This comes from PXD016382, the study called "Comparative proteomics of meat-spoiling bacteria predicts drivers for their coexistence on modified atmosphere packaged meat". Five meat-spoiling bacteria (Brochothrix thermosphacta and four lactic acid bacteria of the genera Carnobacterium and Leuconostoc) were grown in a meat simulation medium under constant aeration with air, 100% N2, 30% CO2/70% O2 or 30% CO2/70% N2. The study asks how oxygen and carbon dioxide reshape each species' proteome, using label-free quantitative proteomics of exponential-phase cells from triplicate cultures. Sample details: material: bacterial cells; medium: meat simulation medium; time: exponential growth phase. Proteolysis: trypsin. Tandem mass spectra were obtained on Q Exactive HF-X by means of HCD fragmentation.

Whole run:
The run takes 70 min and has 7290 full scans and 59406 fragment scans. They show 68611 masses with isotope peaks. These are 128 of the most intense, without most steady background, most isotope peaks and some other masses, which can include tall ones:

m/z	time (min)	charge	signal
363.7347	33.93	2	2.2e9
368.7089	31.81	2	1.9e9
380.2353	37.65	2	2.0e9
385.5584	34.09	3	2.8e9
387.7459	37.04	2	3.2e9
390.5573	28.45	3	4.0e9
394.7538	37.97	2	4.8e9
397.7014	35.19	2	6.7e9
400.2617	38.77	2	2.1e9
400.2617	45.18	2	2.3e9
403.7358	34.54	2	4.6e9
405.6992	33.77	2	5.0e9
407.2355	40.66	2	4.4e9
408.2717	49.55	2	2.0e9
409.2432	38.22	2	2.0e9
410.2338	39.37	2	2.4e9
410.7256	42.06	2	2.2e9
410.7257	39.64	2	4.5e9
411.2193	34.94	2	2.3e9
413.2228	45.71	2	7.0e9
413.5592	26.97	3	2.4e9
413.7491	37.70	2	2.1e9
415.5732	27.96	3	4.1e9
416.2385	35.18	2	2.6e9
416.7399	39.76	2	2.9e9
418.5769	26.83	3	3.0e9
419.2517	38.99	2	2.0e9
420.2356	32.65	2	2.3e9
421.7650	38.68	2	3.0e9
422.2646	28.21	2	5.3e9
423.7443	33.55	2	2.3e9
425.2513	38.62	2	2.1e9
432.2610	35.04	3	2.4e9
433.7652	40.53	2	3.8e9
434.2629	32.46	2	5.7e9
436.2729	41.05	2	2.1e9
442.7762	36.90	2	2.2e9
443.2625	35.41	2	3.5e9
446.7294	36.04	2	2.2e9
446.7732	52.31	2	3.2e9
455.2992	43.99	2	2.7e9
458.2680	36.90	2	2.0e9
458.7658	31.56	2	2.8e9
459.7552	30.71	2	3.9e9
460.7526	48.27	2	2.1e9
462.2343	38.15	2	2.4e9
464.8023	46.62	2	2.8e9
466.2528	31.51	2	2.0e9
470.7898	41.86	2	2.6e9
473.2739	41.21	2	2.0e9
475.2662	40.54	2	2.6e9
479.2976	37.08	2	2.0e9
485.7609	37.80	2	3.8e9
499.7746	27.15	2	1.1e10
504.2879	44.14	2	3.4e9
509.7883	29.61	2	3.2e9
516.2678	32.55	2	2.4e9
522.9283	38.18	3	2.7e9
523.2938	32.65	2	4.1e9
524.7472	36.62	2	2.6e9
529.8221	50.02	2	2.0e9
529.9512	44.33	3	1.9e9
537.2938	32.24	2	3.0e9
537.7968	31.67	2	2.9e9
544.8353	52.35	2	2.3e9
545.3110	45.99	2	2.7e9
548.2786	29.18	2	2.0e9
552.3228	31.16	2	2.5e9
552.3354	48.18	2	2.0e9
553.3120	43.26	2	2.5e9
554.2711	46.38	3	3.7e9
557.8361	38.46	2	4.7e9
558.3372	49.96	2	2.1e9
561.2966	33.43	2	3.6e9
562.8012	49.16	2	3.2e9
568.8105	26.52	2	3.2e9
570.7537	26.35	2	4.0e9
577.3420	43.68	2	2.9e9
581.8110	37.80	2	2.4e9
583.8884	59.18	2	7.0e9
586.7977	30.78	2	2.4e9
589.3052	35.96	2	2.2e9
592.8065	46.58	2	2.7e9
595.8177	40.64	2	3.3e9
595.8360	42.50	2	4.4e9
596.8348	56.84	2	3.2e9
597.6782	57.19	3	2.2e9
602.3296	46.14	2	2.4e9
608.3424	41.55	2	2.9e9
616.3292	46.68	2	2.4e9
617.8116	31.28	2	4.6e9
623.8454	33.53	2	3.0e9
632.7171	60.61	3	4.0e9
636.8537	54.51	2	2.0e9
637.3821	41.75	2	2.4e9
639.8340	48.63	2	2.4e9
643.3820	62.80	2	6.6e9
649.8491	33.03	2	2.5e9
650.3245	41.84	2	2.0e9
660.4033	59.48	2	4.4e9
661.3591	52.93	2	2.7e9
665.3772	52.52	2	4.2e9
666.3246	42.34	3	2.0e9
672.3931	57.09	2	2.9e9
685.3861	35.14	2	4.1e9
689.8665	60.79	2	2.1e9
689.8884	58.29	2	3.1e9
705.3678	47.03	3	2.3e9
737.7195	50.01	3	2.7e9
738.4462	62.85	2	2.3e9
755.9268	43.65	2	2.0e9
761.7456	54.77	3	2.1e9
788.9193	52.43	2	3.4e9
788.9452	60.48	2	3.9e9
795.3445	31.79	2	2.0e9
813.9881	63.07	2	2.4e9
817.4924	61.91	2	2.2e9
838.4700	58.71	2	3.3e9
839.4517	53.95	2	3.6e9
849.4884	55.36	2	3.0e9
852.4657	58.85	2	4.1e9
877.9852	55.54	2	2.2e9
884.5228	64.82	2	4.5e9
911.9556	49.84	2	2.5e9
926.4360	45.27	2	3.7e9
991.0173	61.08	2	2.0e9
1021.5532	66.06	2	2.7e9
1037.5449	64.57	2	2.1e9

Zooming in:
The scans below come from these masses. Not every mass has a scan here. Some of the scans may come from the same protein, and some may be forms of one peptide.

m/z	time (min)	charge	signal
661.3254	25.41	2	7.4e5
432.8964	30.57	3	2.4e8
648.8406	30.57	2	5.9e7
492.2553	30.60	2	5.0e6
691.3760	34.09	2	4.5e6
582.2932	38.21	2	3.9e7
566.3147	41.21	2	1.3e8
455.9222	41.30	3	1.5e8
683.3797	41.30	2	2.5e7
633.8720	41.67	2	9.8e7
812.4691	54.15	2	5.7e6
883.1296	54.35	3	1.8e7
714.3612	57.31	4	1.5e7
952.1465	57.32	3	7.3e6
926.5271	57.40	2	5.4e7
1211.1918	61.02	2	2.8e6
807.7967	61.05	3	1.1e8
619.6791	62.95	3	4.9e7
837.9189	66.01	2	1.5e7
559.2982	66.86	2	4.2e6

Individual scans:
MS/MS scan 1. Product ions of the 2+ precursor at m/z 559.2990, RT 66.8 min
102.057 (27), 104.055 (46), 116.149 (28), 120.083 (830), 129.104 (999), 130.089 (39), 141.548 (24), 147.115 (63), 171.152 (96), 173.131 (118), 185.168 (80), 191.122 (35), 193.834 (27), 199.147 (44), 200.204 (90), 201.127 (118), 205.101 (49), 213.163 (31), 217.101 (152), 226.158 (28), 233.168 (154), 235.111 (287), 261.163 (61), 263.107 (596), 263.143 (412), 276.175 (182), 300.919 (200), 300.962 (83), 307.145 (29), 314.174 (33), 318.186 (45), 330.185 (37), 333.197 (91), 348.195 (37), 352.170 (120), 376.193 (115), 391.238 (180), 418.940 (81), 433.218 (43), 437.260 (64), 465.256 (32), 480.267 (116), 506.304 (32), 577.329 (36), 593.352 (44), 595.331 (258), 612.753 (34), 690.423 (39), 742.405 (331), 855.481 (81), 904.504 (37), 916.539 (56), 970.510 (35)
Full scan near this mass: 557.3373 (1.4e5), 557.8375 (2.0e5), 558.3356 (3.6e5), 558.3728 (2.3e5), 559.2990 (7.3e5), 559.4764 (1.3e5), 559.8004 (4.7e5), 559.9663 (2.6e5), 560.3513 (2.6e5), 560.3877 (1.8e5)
Proposed peptide: FDIFGFKPF (0.99)
Source protein: DEAD-box ATP-dependent RNA helicase CshB (cshB, A0A1D2K914)
Peak annotations:
mz,ion
120.083,imm. F
205.101,internal FG
226.158,internal KP
233.168,internal IF-CO
235.111,a2+
261.163,internal IF
263.107,b2+
263.143,y2+
276.175,internal FK
318.186,internal IFG
333.197,internal GFK
348.195,a3+
352.170,internal FGF
376.193,b3+
391.238,y3+
465.256,internal IFGF
480.267,internal FGFK
595.331,y5+
742.405,y6+
855.481,y7+
970.510,y8+

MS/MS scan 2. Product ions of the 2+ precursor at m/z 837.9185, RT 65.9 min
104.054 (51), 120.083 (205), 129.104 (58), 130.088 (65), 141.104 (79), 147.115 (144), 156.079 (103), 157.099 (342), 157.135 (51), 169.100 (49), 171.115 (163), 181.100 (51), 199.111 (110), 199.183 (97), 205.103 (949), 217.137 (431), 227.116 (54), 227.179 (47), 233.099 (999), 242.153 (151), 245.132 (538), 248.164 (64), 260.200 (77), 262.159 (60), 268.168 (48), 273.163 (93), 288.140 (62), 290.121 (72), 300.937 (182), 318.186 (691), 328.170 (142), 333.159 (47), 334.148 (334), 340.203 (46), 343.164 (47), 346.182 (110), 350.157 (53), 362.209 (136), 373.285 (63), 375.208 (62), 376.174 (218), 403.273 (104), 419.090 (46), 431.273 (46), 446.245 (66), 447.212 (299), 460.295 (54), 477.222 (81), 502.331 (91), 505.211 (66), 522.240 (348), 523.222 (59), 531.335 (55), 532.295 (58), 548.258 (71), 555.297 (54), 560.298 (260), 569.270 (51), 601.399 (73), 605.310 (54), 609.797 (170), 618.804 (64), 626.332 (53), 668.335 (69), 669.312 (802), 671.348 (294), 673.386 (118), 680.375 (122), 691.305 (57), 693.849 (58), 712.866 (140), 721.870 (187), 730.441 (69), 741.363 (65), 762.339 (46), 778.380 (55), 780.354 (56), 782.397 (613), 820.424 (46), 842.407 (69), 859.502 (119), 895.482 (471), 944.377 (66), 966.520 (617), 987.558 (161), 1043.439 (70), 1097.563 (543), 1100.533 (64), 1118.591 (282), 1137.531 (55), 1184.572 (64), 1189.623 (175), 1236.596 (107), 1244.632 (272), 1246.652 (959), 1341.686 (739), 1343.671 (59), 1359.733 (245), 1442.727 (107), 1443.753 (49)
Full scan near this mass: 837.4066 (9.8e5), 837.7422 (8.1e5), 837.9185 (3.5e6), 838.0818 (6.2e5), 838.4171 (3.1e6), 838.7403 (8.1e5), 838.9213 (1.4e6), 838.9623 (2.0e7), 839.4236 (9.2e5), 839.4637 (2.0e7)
Proposed peptide: TMTPFMALIFC[+57.0215]NTK (0.99)
Source protein: DEAD-box ATP-dependent RNA helicase CshB (cshB, A0A1D2K914)
Peak annotations:
mz,ion
104.054,imm. M
120.083,imm. F
129.104,y1-H2O+
130.088,y1-NH3+
147.115,y1+
171.115,internal TP-CO
181.100,internal TP-H2O
199.111,internal TP
199.183,internal LI-CO
205.103,a2+
217.137,internal PF-CO
227.179,internal LI
233.099,b2+
245.132,internal PF
248.164,y2+
328.170,internal TPF-H2O
334.148,b3+
346.182,internal TPF
350.157,internal FMA
362.209,y3+
376.174,internal PFM
447.212,internal PFMA
477.222,internal MTPF
505.211,y4-NH3+
522.240,y4+
560.298,internal PFMAL
669.312,y5+
671.348,y11++
673.386,internal PFMALI
691.305,b6-H2O+
712.866,y12-H2O++
721.870,y12++
762.339,b7-H2O+
780.354,b7+
782.397,y6+
895.482,y7+
966.520,y8+
1097.563,y9+
1244.632,y10+
1341.686,y11+
1442.727,y12+

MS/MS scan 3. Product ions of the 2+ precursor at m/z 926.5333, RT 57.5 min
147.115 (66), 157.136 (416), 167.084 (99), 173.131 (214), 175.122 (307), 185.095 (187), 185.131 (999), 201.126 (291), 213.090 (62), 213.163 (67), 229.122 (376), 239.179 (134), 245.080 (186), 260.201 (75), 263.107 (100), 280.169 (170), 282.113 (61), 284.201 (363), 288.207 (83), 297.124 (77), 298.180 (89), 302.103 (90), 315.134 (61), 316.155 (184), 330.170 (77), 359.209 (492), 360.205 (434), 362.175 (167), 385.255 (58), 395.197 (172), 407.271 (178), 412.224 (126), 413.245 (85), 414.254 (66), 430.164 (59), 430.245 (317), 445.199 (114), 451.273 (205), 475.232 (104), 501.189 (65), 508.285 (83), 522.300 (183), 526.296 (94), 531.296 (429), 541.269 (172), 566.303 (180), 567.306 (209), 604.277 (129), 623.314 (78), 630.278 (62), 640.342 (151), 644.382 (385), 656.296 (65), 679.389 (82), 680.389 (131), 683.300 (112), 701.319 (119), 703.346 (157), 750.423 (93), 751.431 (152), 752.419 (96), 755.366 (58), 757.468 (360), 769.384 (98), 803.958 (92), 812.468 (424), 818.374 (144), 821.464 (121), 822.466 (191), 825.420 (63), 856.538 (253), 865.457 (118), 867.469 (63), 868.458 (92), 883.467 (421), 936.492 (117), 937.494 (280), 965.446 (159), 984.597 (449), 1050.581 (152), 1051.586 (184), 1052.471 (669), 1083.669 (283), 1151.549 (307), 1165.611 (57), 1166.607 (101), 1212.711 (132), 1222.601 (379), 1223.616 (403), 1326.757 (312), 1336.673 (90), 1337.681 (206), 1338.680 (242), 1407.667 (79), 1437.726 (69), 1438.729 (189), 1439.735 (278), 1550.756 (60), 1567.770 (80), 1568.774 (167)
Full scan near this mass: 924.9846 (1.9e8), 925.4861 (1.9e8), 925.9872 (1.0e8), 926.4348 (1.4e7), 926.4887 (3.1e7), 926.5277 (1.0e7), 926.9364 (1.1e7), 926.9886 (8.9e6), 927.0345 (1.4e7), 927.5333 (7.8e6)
Proposed peptide: IDPSLNEVQVIITAPSR (0.90)
Source protein: DEAD-box ATP-dependent RNA helicase CshB (cshB, A0A1D2K914)
Peak annotations:
mz,ion
175.122,y1+
201.126,a2+
229.122,b2+
298.180,a3+
359.209,y3+
395.197,b4-H2O+
412.224,internal PSLN
430.245,y4+
508.285,b5-H2O+
526.296,b5+
531.296,y5+
541.269,internal PSLNE
623.314,b6-NH3+
640.342,b6+
644.382,y6+
757.468,y7+
769.384,b7+
803.958,y15-NH3++
812.468,y15++
856.538,y8+
868.458,b8+
984.597,y9+
1083.669,y10+
1212.711,y11+
1326.757,y12+
Further peaks fit a co-eluting peptide: SLDEGQAVSFDVEDGQR, 2+, precursor 926.43. Ions: b3+ 316.155, y3+ 360.205, b4+ 445.199, y4+ 475.232, y5+ 604.277, b6+ 630.278, b7+ 701.319, y6+ 703.346, y7+ 818.374, y8+ 965.446, y10+ 1151.549, y13+ 1407.667

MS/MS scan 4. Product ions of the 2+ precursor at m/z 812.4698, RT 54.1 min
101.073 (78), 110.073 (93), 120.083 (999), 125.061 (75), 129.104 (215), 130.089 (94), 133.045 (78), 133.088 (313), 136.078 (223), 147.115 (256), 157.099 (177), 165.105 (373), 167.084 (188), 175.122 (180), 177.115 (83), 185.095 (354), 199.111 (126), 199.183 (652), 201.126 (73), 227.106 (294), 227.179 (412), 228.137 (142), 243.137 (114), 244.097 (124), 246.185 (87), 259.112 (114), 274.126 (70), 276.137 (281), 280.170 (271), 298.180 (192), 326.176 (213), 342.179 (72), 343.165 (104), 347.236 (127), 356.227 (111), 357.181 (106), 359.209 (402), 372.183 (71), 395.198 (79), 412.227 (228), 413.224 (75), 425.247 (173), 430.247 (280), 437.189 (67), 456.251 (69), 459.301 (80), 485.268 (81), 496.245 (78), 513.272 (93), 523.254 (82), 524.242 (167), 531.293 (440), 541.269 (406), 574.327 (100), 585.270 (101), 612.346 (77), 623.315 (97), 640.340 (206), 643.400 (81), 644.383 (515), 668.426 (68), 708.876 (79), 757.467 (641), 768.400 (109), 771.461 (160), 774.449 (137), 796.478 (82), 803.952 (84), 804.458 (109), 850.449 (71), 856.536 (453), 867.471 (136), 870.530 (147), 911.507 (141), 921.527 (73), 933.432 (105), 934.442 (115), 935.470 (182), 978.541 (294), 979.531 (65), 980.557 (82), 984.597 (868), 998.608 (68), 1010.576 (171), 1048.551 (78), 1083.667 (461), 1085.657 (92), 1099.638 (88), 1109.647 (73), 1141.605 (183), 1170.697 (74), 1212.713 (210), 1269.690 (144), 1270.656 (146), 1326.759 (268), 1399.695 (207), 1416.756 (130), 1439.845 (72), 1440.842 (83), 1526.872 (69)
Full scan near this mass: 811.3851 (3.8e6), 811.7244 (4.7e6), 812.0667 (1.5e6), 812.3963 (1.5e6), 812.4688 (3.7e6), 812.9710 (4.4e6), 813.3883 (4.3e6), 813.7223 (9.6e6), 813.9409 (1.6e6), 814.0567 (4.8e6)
Against scan 3, this peptide measures about 228.13 Da lighter. Recurring here: that scan's y5+, y6+, y7+, y8+, y9+, y10+, y11+ and y12+. Shifted by that mass: scan 3's b7+ to 541.269 (b5+ here), b8+ to 640.340 (b6+ here).
Proposed peptide: PSLNEVQVIITAPSR (0.99)
Source protein: DEAD-box ATP-dependent RNA helicase CshB (cshB, A0A1D2K914)
Peak annotations:
mz,ion
101.073,imm. Q
157.099,a2+
167.084,b2-H2O+
175.122,y1+
185.095,b2+
199.183,internal II-CO
201.126,internal SL
227.179,internal II
228.137,internal LN
244.097,internal NE
280.170,b3-H2O+
298.180,b3+
342.179,y3-NH3+
343.165,internal NEV
357.181,internal LNE
359.209,y3+
395.198,b4-NH3+
412.227,b4+
413.224,y4-NH3+
430.247,y4+
456.251,internal LNEV
513.272,a5+
523.254,b5-H2O+
524.242,b5-NH3+
531.293,y5+
541.269,b5+
612.346,a6+
623.315,b6-NH3+
640.340,b6+
644.383,y6+
757.467,y7+
768.400,b7+
803.952,p-NH3++
804.458,p-NH3++ isotope
850.449,b8-NH3+
856.536,y8+
867.471,b8+
980.557,b9+
984.597,y9+
1083.667,y10+
1212.713,y11+
1326.759,y12+
1439.845,y13+
1440.842,y13+ isotope
1526.872,y14+

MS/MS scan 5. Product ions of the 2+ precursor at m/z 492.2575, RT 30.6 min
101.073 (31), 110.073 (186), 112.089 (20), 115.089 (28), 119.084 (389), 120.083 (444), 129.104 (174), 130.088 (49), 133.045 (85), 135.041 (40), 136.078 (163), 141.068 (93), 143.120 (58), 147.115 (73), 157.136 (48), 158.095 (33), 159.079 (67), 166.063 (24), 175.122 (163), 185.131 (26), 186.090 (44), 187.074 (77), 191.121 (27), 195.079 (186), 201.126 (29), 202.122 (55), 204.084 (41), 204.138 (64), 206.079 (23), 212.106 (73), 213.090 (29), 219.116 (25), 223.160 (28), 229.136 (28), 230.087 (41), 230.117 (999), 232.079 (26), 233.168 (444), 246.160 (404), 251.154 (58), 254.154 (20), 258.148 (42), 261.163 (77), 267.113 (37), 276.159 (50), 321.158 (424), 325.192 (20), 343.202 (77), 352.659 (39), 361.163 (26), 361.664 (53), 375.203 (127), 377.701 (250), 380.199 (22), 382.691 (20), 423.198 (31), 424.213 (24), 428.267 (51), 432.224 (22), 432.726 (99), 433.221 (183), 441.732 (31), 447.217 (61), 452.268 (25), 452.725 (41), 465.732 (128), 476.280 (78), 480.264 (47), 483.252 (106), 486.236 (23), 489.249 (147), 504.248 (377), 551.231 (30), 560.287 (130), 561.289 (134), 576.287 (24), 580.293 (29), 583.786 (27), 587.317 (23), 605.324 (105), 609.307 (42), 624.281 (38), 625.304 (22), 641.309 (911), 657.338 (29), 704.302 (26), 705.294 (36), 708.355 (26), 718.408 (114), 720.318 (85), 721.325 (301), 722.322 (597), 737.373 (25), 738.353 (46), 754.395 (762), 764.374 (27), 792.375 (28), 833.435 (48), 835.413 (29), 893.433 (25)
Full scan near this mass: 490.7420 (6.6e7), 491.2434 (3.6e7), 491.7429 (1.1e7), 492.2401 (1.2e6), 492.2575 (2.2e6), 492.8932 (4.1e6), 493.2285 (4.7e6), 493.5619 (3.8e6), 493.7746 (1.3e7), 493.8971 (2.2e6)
Proposed peptide: TQIHEEAR (0.99)
Source protein: DEAD-box ATP-dependent RNA helicase CshB (cshB, A0A1D2K914)
Peak annotations:
mz,ion
101.073,imm. Q
110.073,imm. H
112.089,imm. R-NH3
158.095,y1-NH3+
175.122,y1+
202.122,a2+
212.106,b2-H2O+
213.090,b2-NH3+
223.160,internal IH-CO
229.136,y2-NH3+
230.117,b2+
246.160,y2+
251.154,internal IH
267.113,internal HE
321.158,y5++
325.192,b3-H2O+
343.202,b3+
361.163,b6-NH3++
375.203,y3+
377.701,y6++
380.199,internal IHE
432.726,y7-H2O++
433.221,y7-NH3++
441.732,y7++
452.268,a4+
480.264,b4+
483.252,p-H2O++
486.236,y4-H2O+
504.248,y4+
609.307,b5+
624.281,y5-NH3+
641.309,y5+
721.325,b6-NH3+
737.373,y6-NH3+
738.353,b6+
754.395,y6+

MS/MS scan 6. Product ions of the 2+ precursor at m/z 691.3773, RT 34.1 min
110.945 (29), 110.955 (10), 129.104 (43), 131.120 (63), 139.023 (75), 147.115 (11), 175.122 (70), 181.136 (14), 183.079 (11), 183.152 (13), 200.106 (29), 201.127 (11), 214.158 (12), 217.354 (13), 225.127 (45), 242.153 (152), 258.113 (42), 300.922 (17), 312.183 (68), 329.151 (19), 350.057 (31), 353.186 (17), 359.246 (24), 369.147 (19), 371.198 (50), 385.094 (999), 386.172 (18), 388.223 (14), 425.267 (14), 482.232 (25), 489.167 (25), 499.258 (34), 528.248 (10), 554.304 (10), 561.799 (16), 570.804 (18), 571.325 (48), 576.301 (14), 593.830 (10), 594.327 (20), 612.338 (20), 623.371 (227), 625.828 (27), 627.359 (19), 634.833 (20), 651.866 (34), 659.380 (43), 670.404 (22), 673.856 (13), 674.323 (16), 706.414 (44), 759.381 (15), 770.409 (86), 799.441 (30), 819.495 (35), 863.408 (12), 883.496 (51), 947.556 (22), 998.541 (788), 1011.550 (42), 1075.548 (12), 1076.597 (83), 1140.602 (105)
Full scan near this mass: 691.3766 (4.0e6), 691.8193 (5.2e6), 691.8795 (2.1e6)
Proposed peptide: IQEQLM[+15.9949]PTIHR (0.99)
Source protein: DEAD-box ATP-dependent RNA helicase CshB (cshB, A0A1D2K914)
Peak annotations:
mz,ion
175.122,y1+
214.158,a2+
225.127,b2-NH3+
242.153,b2+
312.183,y2+
353.186,b3-H2O+
371.198,b3+
386.172,internal QEQ
425.267,y3+
482.232,b4-NH3+
499.258,b4+
561.799,y9-H2O++
570.804,y9++
594.327,b5-H2O+
612.338,b5+
623.371,y5+
625.828,y10-H2O++
634.833,y10++
659.380,p-CH4SO++
706.414,y6-CH4SO+
759.381,b6+
770.409,y6+
819.495,y7-CH4SO+
883.496,y7+
947.556,y8-CH4SO+
1011.550,y8+
1076.597,y9-CH4SO+
1140.602,y9+

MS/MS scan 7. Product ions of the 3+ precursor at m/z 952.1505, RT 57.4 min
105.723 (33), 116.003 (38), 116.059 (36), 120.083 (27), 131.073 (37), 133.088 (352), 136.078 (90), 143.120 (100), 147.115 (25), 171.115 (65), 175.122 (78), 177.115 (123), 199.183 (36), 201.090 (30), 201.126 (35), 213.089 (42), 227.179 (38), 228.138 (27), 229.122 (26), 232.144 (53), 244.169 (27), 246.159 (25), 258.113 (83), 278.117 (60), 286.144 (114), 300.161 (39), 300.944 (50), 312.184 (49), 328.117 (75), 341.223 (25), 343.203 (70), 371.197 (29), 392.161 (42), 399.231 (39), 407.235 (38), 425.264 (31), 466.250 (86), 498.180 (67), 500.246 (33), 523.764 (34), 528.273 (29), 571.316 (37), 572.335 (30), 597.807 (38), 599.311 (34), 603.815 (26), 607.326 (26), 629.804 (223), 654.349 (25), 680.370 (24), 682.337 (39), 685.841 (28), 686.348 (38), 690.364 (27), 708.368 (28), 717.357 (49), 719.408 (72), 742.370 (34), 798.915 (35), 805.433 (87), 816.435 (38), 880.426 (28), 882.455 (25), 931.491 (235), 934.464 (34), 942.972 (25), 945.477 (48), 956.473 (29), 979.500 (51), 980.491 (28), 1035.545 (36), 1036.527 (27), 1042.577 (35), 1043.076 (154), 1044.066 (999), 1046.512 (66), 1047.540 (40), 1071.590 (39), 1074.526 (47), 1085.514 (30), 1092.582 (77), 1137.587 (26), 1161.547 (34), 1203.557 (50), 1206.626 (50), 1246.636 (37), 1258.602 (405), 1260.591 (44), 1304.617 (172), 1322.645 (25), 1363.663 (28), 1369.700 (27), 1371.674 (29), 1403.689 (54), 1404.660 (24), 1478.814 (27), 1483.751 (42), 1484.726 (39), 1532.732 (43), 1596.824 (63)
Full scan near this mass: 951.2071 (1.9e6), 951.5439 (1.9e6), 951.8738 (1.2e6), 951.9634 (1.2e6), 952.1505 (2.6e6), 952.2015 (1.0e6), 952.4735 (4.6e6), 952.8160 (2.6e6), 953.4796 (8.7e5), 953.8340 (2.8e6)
Proposed peptide: GIDIEGASHVINYNLPDDPDFFIHR (0.99)
Source protein: DEAD-box ATP-dependent RNA helicase CshB (cshB, A0A1D2K914)
Peak annotations:
mz,ion
120.083,imm. F
136.078,imm. Y
143.120,a2+
171.115,b2+
175.122,y1+
258.113,internal EGA
286.144,b3+
300.161,internal IEG
312.184,y2+
328.117,internal PDD
371.197,internal IEGA
392.161,internal NYN
399.231,b4+
425.264,y3+
466.250,y7++
523.764,y8++
528.273,b5+
572.335,y4+
603.815,b12++
629.804,y10++
686.348,y11++
719.408,y5+
742.370,b14++
798.915,b15++
816.435,y6-H2O+
880.426,b9+
931.491,y7+
979.500,b10+
1046.512,y8+
1092.582,b11+
1161.547,y9+
1206.626,b12+
1258.602,y10+
1369.700,b13+
1371.674,y11+
1483.751,b14+
1596.824,b15+

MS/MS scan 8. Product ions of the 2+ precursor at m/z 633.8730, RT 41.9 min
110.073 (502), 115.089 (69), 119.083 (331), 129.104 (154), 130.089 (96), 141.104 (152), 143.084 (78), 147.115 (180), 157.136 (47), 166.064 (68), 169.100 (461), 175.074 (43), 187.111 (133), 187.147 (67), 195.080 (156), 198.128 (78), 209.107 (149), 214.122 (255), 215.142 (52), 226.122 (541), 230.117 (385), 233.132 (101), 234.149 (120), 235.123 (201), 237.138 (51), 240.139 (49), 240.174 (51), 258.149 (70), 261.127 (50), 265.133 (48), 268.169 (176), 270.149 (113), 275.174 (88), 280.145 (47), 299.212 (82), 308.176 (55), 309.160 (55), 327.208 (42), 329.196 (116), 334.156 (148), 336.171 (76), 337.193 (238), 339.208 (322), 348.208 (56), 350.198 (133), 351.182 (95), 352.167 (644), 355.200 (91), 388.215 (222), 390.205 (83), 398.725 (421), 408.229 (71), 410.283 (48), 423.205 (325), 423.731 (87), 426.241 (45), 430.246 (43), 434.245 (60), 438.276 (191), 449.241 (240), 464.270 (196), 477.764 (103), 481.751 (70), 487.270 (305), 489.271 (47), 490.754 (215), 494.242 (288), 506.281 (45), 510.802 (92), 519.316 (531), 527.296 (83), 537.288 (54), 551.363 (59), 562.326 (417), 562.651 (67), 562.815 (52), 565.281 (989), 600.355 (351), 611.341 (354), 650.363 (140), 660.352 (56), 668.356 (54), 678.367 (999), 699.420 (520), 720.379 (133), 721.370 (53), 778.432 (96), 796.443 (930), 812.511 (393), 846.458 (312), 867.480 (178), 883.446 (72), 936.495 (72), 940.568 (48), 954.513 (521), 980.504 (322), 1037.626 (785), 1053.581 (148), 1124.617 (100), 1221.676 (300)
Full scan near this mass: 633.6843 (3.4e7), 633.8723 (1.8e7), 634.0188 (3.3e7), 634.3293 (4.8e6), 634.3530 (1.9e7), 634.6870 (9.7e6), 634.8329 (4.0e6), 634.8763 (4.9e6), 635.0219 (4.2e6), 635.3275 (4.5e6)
Proposed peptide: TQPQIVIGTPGR (0.99)
Source protein: DEAD-box ATP-dependent RNA helicase CshB (cshB, A0A1D2K914)
Peak annotations:
mz,ion
230.117,b2+
309.160,b3-H2O+
329.196,y3+
430.246,y4+
487.270,y5+
510.802,y10-NH3++
519.316,y10++
600.355,y6+
650.363,b6-NH3+
699.420,y7+
812.511,y8+
940.568,y9+
1037.626,y10+

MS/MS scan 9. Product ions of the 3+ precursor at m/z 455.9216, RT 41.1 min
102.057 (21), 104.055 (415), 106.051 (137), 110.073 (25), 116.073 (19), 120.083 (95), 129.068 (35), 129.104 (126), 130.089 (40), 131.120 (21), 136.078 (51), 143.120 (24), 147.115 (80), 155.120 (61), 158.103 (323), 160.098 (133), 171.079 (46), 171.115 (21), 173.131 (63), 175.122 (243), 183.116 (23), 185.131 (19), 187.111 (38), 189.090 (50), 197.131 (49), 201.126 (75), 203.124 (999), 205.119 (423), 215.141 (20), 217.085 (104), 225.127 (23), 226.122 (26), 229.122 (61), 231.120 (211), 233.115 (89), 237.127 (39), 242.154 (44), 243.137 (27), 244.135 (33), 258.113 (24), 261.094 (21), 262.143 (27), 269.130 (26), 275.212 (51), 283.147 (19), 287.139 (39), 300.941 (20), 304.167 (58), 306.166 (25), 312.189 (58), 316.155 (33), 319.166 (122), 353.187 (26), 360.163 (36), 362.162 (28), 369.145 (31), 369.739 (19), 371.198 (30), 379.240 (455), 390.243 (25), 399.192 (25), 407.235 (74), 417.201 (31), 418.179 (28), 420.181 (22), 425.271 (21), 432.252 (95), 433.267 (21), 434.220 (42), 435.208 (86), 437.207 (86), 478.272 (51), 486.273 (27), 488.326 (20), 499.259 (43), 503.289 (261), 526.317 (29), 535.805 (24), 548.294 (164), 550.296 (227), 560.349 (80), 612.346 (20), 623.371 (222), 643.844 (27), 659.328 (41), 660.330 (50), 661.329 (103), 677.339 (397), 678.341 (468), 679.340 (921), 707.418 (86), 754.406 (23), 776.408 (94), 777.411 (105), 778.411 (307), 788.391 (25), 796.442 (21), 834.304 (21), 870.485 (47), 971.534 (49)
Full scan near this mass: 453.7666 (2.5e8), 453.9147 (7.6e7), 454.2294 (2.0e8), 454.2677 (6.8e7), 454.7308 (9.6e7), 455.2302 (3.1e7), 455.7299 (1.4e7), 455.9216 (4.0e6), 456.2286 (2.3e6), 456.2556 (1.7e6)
Relative to scan 6, this peptide measures about 16.00 Da lighter. Shared peaks include scan 6's b2+, b3+, b4+, b5+, y1+, y3+ and y5+.
Proposed peptide: IQEQLMPTIHR (0.90)
Source protein: DEAD-box ATP-dependent RNA helicase CshB (cshB, A0A1D2K914)
Peak annotations:
mz,ion
102.057,imm. E
104.055,imm. M
110.073,imm. H
175.122,y1+
225.127,b2-NH3+
242.154,b2+
312.189,y5++
353.187,b3-H2O+
371.198,b3+
425.271,y3+
499.259,b4+
526.317,y4+
612.346,b5+
623.371,y5+

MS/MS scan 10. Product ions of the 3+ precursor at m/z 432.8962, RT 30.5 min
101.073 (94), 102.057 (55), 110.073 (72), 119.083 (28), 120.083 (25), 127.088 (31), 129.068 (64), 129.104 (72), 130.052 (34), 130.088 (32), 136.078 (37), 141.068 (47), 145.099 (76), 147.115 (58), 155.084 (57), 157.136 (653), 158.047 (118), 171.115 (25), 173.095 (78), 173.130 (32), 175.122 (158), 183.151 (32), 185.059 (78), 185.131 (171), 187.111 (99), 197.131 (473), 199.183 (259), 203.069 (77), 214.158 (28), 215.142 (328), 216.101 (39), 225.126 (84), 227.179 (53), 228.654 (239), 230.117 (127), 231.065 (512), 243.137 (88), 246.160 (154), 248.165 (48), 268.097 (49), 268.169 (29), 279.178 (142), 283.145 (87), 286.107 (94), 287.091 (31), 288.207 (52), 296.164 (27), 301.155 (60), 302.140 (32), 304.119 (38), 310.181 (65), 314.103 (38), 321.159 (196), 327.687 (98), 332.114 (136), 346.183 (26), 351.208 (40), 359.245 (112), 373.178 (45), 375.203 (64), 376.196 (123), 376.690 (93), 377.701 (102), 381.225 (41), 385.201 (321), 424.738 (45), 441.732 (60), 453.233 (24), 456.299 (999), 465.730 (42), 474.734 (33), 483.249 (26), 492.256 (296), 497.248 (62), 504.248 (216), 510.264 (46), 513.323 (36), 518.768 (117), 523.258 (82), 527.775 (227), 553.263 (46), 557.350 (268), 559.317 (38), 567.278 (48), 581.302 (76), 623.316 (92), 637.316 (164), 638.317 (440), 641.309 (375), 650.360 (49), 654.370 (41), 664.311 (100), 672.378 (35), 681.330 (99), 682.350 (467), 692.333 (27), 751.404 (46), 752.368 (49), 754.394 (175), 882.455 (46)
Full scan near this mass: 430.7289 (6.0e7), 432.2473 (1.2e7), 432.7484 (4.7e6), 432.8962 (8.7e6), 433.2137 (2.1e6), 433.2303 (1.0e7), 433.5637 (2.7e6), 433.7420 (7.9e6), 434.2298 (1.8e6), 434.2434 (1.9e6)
Compared with scan 5, this peptide measures about 313.17 Da heavier. The two peak together, so the shorter may have broken off the longer in the ion source. Recurring here: that scan's y2+, y3+, y4+, y5+, y5++, y6+, y6++ and y7++.
Proposed peptide: ELATQIHEEAR (0.99)
Source protein: DEAD-box ATP-dependent RNA helicase CshB (cshB, A0A1D2K914)
Peak annotations:
mz,ion
101.073,imm. Q
102.057,a1+
110.073,imm. H
175.122,y1+
215.142,a2+
225.126,b2-H2O+
243.137,b2+
246.160,y2+
283.145,internal ATQ-H2O
296.164,b3-H2O+
301.155,internal ATQ
321.159,y5++
375.203,y3+
377.701,y6++
441.732,y7++
453.233,b8-NH3++
483.249,y8-H2O++
492.256,y8++
504.248,y4+
518.768,y9-H2O++
527.775,y9++
641.309,y5+
754.394,y6+
882.455,y7+

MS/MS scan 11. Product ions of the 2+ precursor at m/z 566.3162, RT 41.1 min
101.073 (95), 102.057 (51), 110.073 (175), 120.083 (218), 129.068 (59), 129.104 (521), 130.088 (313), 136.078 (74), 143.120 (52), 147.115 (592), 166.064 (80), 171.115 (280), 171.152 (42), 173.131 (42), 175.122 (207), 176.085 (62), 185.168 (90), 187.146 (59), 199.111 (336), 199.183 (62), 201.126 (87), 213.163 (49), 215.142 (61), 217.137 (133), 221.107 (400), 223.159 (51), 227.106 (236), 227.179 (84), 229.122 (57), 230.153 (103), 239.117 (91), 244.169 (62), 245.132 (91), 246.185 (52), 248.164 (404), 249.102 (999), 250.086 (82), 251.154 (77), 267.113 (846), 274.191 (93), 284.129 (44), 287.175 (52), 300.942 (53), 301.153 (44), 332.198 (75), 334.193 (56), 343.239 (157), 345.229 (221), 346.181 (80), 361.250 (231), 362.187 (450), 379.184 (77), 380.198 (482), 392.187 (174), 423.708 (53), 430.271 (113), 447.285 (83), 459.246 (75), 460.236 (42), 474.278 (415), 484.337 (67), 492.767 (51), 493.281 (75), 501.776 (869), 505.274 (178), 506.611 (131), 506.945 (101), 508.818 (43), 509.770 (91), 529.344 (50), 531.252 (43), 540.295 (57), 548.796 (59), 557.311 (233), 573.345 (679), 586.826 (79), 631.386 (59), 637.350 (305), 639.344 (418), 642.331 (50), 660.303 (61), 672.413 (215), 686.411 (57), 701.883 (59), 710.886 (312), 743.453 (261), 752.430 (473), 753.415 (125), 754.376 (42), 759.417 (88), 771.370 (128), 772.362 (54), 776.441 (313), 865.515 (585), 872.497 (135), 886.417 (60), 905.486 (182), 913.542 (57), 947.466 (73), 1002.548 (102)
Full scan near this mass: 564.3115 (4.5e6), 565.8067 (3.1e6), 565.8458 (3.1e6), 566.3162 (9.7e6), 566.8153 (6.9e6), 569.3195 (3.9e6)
Proposed peptide: EHLIYDITK (0.99)
Source protein: DEAD-box ATP-dependent RNA helicase CshB (cshB, A0A1D2K914)
Peak annotations:
mz,ion
102.057,a1+
110.073,imm. H
129.104,y1-H2O+
130.088,y1-NH3+
136.078,imm. Y
147.115,y1+
187.146,internal IT-CO
199.183,internal LI-CO
201.126,internal DI-CO
215.142,internal IT
223.159,internal HL-CO
227.179,internal LI
229.122,internal DI
230.153,y2-H2O+
239.117,a2+
248.164,y2+
249.102,b2-H2O+
251.154,internal HL
267.113,b2+
343.239,y3-H2O+
361.250,y3+
362.187,b3-H2O+
380.198,b3+
392.187,internal IYD
493.281,b4+
505.274,internal LIYD
557.311,p-H2O++
639.344,y5+
752.430,y6+
865.515,y7+

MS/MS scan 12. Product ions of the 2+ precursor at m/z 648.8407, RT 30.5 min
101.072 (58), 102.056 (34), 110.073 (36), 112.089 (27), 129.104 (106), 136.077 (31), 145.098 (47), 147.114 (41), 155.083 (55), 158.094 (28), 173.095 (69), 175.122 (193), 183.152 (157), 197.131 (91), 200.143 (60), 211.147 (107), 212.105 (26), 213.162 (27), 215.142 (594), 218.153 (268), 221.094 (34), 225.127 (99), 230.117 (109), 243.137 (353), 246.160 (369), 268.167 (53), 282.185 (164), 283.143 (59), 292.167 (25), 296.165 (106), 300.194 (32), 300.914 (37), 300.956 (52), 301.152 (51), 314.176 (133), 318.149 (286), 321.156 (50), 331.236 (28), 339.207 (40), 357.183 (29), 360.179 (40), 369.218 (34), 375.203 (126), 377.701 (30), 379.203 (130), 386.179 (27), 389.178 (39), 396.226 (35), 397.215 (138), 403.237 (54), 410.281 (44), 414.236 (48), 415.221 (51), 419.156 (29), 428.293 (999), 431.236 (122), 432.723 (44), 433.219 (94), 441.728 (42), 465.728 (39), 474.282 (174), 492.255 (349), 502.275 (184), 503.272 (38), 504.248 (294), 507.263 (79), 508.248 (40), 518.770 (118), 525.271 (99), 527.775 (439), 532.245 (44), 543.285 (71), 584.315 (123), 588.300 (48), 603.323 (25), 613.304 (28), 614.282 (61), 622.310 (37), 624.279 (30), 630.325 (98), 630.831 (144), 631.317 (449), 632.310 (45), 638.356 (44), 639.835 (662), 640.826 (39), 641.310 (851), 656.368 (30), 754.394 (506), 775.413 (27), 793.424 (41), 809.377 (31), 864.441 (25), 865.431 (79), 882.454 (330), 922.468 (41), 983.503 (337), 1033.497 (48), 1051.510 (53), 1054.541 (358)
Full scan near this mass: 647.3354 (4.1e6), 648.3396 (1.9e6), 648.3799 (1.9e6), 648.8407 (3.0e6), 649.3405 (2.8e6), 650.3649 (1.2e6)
Same neutral mass as scan 10, in a different charge state and at about the same time. Recurring here: that scan's y5+, y5++, y6+, y6++, y7+, y7++, y8++ and y9++.
Proposed peptide: ELATQIHEEAR (0.99)
Source protein: DEAD-box ATP-dependent RNA helicase CshB (cshB, A0A1D2K914)
Peak annotations:
mz,ion
101.072,imm. Q
102.056,a1+
110.073,imm. H
112.089,imm. R-NH3
145.098,internal AT-CO
155.083,internal AT-H2O
158.094,y1-NH3+
173.095,internal AT
175.122,y1+
212.105,internal TQ-H2O
215.142,a2+
225.127,b2-H2O+
230.117,internal TQ
243.137,b2+
246.160,y2+
283.143,internal ATQ-H2O
296.165,b3-H2O+
301.152,internal ATQ
314.176,b3+
321.156,y5++
375.203,y3+
377.701,y6++
397.215,b7++
415.221,b4+
432.723,y7-H2O++
433.219,y7-NH3++
441.728,y7++
492.255,y8++
504.248,y4+
518.770,y9-H2O++
525.271,b5-H2O+
527.775,y9++
543.285,b5+
584.315,y10++
624.279,y5-NH3+
638.356,b6-H2O+
639.835,p-H2O++
641.310,y5+
656.368,b6+
754.394,y6+
775.413,b7-H2O+
793.424,b7+
864.441,y7-H2O+
865.431,y7-NH3+
882.454,y7+
922.468,b8+
983.503,y8+
1033.497,b9-H2O+
1051.510,b9+
1054.541,y9+

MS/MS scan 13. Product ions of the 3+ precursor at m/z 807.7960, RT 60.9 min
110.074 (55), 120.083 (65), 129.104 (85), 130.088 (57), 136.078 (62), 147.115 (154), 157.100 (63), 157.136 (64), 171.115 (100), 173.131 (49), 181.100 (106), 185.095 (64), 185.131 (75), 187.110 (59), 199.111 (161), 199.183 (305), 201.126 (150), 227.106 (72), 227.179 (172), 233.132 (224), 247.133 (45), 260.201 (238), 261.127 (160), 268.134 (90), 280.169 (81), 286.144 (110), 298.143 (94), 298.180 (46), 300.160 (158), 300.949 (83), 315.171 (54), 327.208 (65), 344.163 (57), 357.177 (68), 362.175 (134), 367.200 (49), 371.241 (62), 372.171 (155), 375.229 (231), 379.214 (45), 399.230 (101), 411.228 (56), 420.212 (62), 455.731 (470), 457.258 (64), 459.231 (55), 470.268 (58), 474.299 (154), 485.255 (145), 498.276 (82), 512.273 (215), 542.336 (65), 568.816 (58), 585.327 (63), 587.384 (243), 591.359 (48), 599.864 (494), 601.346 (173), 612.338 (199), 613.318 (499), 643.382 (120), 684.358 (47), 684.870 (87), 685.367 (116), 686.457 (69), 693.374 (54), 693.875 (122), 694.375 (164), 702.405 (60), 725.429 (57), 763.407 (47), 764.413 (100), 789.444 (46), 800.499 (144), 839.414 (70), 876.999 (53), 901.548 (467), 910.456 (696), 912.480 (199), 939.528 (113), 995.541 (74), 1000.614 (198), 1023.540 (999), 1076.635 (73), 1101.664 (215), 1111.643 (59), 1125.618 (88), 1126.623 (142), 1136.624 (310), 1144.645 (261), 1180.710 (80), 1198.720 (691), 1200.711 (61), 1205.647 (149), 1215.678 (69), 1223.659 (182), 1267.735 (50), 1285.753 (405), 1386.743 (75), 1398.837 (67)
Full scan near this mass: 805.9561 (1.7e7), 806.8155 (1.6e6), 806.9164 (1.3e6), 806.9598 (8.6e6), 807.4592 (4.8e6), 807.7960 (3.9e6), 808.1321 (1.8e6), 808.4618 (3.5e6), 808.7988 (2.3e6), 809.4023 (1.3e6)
Proposed peptide: YAHIQPEAIISPTVTNVLVDLK (0.99)
Source protein: DEAD-box ATP-dependent RNA helicase CshB (cshB, A0A1D2K914)
Peak annotations:
mz,ion
110.074,imm. H
129.104,y1-H2O+
130.088,y1-NH3+
136.078,imm. Y
147.115,y1+
157.100,internal SP-CO
157.136,internal AI-CO
171.115,internal PT-CO
173.131,internal IS-CO
181.100,internal PT-H2O
185.095,internal SP
185.131,internal AI
199.111,internal PT
199.183,internal II-CO
201.126,internal IS
227.106,internal PE
227.179,internal II
260.201,y2+
268.134,internal SPT-H2O
280.169,internal ISP-H2O
286.144,internal SPT
298.143,internal PEA
298.180,internal ISP
315.171,internal VTN
327.208,internal NVL
372.171,b3+
375.229,y3+
379.214,internal HIQ
399.230,internal ISPT
411.228,internal PEAI
420.212,b7++
455.731,b8++
474.299,y4+
485.255,b4+
512.273,b9++
542.336,y10-H2O++
568.816,b10++
585.327,a5+
587.384,y5+
599.864,y11++
612.338,b11++
613.318,b5+
643.382,y12++
686.457,y6+
800.499,y7+
839.414,b7+
901.548,y8+
910.456,b8+
995.541,a9+
1000.614,y9+
1023.540,b9+
1101.664,y10+
1136.624,b10+
1180.710,y11-H2O+
1198.720,y11+
1205.647,b11-H2O+
1223.659,b11+
1267.735,y12-H2O+
1285.753,y12+
1398.837,y13+

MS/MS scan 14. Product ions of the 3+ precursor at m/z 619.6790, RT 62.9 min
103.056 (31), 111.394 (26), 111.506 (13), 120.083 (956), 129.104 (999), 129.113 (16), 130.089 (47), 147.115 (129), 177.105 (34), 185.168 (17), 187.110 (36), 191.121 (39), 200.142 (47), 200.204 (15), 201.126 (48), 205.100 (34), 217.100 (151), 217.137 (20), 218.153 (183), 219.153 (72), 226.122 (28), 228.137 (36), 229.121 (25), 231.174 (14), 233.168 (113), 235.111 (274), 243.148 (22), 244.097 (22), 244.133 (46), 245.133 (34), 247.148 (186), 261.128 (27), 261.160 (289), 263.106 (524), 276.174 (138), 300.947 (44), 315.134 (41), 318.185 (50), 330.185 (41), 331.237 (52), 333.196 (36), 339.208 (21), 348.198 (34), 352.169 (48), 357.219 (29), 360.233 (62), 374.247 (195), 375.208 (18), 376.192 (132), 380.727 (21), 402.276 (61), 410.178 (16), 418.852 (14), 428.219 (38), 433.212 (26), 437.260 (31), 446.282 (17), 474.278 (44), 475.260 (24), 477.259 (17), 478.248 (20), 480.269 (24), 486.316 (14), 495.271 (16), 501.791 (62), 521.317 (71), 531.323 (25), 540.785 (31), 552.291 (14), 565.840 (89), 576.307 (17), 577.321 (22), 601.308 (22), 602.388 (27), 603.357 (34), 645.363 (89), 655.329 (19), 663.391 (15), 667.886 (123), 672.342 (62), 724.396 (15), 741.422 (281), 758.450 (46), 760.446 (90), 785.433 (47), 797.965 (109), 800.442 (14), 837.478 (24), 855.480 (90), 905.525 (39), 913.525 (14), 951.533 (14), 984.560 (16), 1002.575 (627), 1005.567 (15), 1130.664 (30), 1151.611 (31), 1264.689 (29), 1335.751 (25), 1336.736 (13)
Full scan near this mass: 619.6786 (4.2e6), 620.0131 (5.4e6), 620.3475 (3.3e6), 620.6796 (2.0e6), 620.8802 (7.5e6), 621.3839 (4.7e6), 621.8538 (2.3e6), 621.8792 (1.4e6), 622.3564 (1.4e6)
Compared with scan 1, this peptide measures about 739.43 Da heavier. Recurring here: scan 1's b2+ and b3+. Shifted by that mass: that scan's y2+ to 1002.575 (y9+ here), y3+ to 1130.664 (y10+ here).
Proposed peptide: FDIFGFKPFINEAIAK (0.99)
Source protein: DEAD-box ATP-dependent RNA helicase CshB (cshB, A0A1D2K914)
Peak annotations:
mz,ion
120.083,imm. F
129.104,y1-H2O+
130.089,y1-NH3+
147.115,y1+
177.105,internal FG-CO
200.142,y2-H2O+
201.126,y2-NH3+
205.100,internal FG
217.137,internal PF-CO
218.153,y2+
228.137,internal IN
229.121,internal DI
235.111,a2+
244.097,internal NE
245.133,internal PF
263.106,b2+
276.174,internal FK
315.134,internal NEA
318.185,internal IFG
331.237,y3+
333.196,internal GFK
348.198,a3+
352.169,internal FGF
375.208,internal FIN
376.192,b3+
402.276,y4+
428.219,internal INEA
433.212,internal DIFG
480.269,internal FGFK
486.316,internal KPFI
501.791,y9++
531.323,y5+
565.840,y10++
601.308,internal PFINE
645.363,y6+
667.886,y12++
672.342,internal PFINEA
741.422,y13++
758.450,y7+
797.965,y14++
855.480,y15++
905.525,y8+
984.560,y9-H2O+
1002.575,y9+
1130.664,y10+

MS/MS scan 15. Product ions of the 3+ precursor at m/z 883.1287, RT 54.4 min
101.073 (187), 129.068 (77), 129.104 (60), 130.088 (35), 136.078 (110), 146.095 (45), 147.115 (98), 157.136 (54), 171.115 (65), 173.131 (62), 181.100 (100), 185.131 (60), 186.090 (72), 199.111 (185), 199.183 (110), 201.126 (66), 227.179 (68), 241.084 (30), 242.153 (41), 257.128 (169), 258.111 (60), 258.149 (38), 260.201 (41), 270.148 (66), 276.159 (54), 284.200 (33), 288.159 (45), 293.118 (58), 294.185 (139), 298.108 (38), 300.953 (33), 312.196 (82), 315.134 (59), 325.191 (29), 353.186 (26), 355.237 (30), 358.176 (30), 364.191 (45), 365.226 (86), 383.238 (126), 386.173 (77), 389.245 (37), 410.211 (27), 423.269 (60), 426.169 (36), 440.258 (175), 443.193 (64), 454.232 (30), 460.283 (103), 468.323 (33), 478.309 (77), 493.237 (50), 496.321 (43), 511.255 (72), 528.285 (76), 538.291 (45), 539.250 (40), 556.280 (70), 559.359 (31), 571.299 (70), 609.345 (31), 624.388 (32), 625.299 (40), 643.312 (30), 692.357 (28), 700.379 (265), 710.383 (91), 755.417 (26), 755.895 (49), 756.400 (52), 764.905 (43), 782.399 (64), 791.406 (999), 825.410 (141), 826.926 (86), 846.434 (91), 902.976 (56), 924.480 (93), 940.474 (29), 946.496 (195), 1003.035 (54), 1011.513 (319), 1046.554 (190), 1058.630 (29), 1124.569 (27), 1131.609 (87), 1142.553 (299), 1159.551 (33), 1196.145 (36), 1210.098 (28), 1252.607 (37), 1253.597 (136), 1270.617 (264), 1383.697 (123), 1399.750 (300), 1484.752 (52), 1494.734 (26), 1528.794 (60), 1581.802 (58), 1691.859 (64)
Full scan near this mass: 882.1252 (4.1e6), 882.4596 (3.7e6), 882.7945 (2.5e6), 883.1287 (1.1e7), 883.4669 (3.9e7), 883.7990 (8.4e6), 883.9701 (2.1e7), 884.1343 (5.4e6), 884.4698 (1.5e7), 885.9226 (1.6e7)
Proposed peptide: AGQEGISISIYEPEDEEKLVALEK (0.99)
Source protein: DEAD-box ATP-dependent RNA helicase CshB (cshB, A0A1D2K914)
Peak annotations:
mz,ion
101.073,a2+
129.068,b2+
129.104,y1-H2O+
130.088,y1-NH3+
136.078,imm. Y
147.115,y1+
257.128,b3+
258.149,y2-H2O+
270.148,internal SIS-H2O
276.159,y2+
284.200,internal LVA
288.159,internal SIS
315.134,internal GQE
358.176,a4+
364.191,internal SIY
386.173,b4+
389.245,y3+
426.169,b5-NH3+
443.193,b5+
460.283,y4+
493.237,internal SIYE
528.285,a6+
539.250,b6-NH3+
556.280,b6+
559.359,y5+
625.299,b7-H2O+
643.312,b7+
700.379,y12++
755.895,y13-H2O++
756.400,b8+
764.905,y13++
846.434,y14++
902.976,y15++
946.496,y16++
1003.035,y17++
1046.554,y18++
1058.630,y9+
1131.609,y20++
1399.750,y12+
1528.794,y13+
1691.859,y14+
Further peaks fit a co-eluting peptide: IAPTIQMSVDTADYLK, 2+, precursor 883.47. Ions: b2+ 185.131, y2+ 260.201, b4+ 383.238, y3+ 423.269, b5+ 496.321, y4+ 538.291, y6+ 710.383, y7+ 825.410, y8+ 924.480, y9+ 1011.513, y10+ 1142.553, y11+ 1270.617, y12+ 1383.697, y13+ 1484.752, y14+ 1581.802

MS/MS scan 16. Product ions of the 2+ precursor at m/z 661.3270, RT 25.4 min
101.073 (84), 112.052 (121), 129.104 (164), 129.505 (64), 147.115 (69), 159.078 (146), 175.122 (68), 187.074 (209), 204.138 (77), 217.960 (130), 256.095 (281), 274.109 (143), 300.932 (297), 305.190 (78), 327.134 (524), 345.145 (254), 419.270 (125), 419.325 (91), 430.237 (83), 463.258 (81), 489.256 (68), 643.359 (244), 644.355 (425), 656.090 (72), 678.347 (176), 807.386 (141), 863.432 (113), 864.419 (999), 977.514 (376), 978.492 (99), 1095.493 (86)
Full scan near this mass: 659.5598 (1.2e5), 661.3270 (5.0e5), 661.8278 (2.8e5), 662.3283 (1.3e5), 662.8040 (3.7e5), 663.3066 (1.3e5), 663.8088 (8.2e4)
Proposed peptide: GESAIGQ[+0.9840]SQTGTGK (0.95)
Source protein: DEAD-box ATP-dependent RNA helicase CshB (cshB, A0A1D2K914)
Peak annotations:
mz,ion
101.073,imm. Q
129.104,y1-H2O+
147.115,y1+
159.078,a2+
187.074,b2+
204.138,y2+
256.095,b3-H2O+
274.109,b3+
305.190,y3+
327.134,b4-H2O+
345.145,b4+
463.258,y5+
489.256,y10++
678.347,y7+
807.386,y8+
864.419,y9+
977.514,y10+

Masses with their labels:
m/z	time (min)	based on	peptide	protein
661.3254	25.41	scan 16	GESAIGQ[+0.9840]SQTGTGK	cshB
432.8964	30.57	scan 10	ELATQIHEEAR	cshB
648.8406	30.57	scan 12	ELATQIHEEAR	cshB
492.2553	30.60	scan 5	TQIHEEAR	cshB
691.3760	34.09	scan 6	IQEQLM[+15.9949]PTIHR	cshB
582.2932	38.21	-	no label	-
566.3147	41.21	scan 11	EHLIYDITK	cshB
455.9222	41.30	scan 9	IQEQLMPTIHR	cshB
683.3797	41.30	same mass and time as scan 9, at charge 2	IQEQLMPTIHR	cshB
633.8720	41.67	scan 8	TQPQIVIGTPGR	cshB
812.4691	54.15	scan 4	PSLNEVQVIITAPSR	cshB
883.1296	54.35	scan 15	AGQEGISISIYEPEDEEKLVALEK	cshB
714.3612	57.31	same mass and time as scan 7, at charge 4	GIDIEGASHVINYNLPDDPDFFIHR	cshB
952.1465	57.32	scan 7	GIDIEGASHVINYNLPDDPDFFIHR	cshB
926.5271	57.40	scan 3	IDPSLNEVQVIITAPSR	cshB
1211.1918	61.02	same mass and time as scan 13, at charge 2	YAHIQPEAIISPTVTNVLVDLK	cshB
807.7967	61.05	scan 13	YAHIQPEAIISPTVTNVLVDLK	cshB
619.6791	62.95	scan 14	FDIFGFKPFINEAIAK	cshB
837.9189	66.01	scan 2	TMTPFMALIFC[+57.0215]NTK	cshB
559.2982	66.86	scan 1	FDIFGFKPF	cshB

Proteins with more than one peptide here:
- Scans 1, 2, 3, 4, 5, 6, 7, 8, 9, 10, 11, 12, 13, 14, 15 and 16: 14 peptides of DEAD-box ATP-dependent RNA helicase CshB (cshB, A0A1D2K914). These scans cover residues 8-23, 32-56, 68-95, 125-136, 208-229, 234-256, 309-333 and 340-363 of its 447 residues.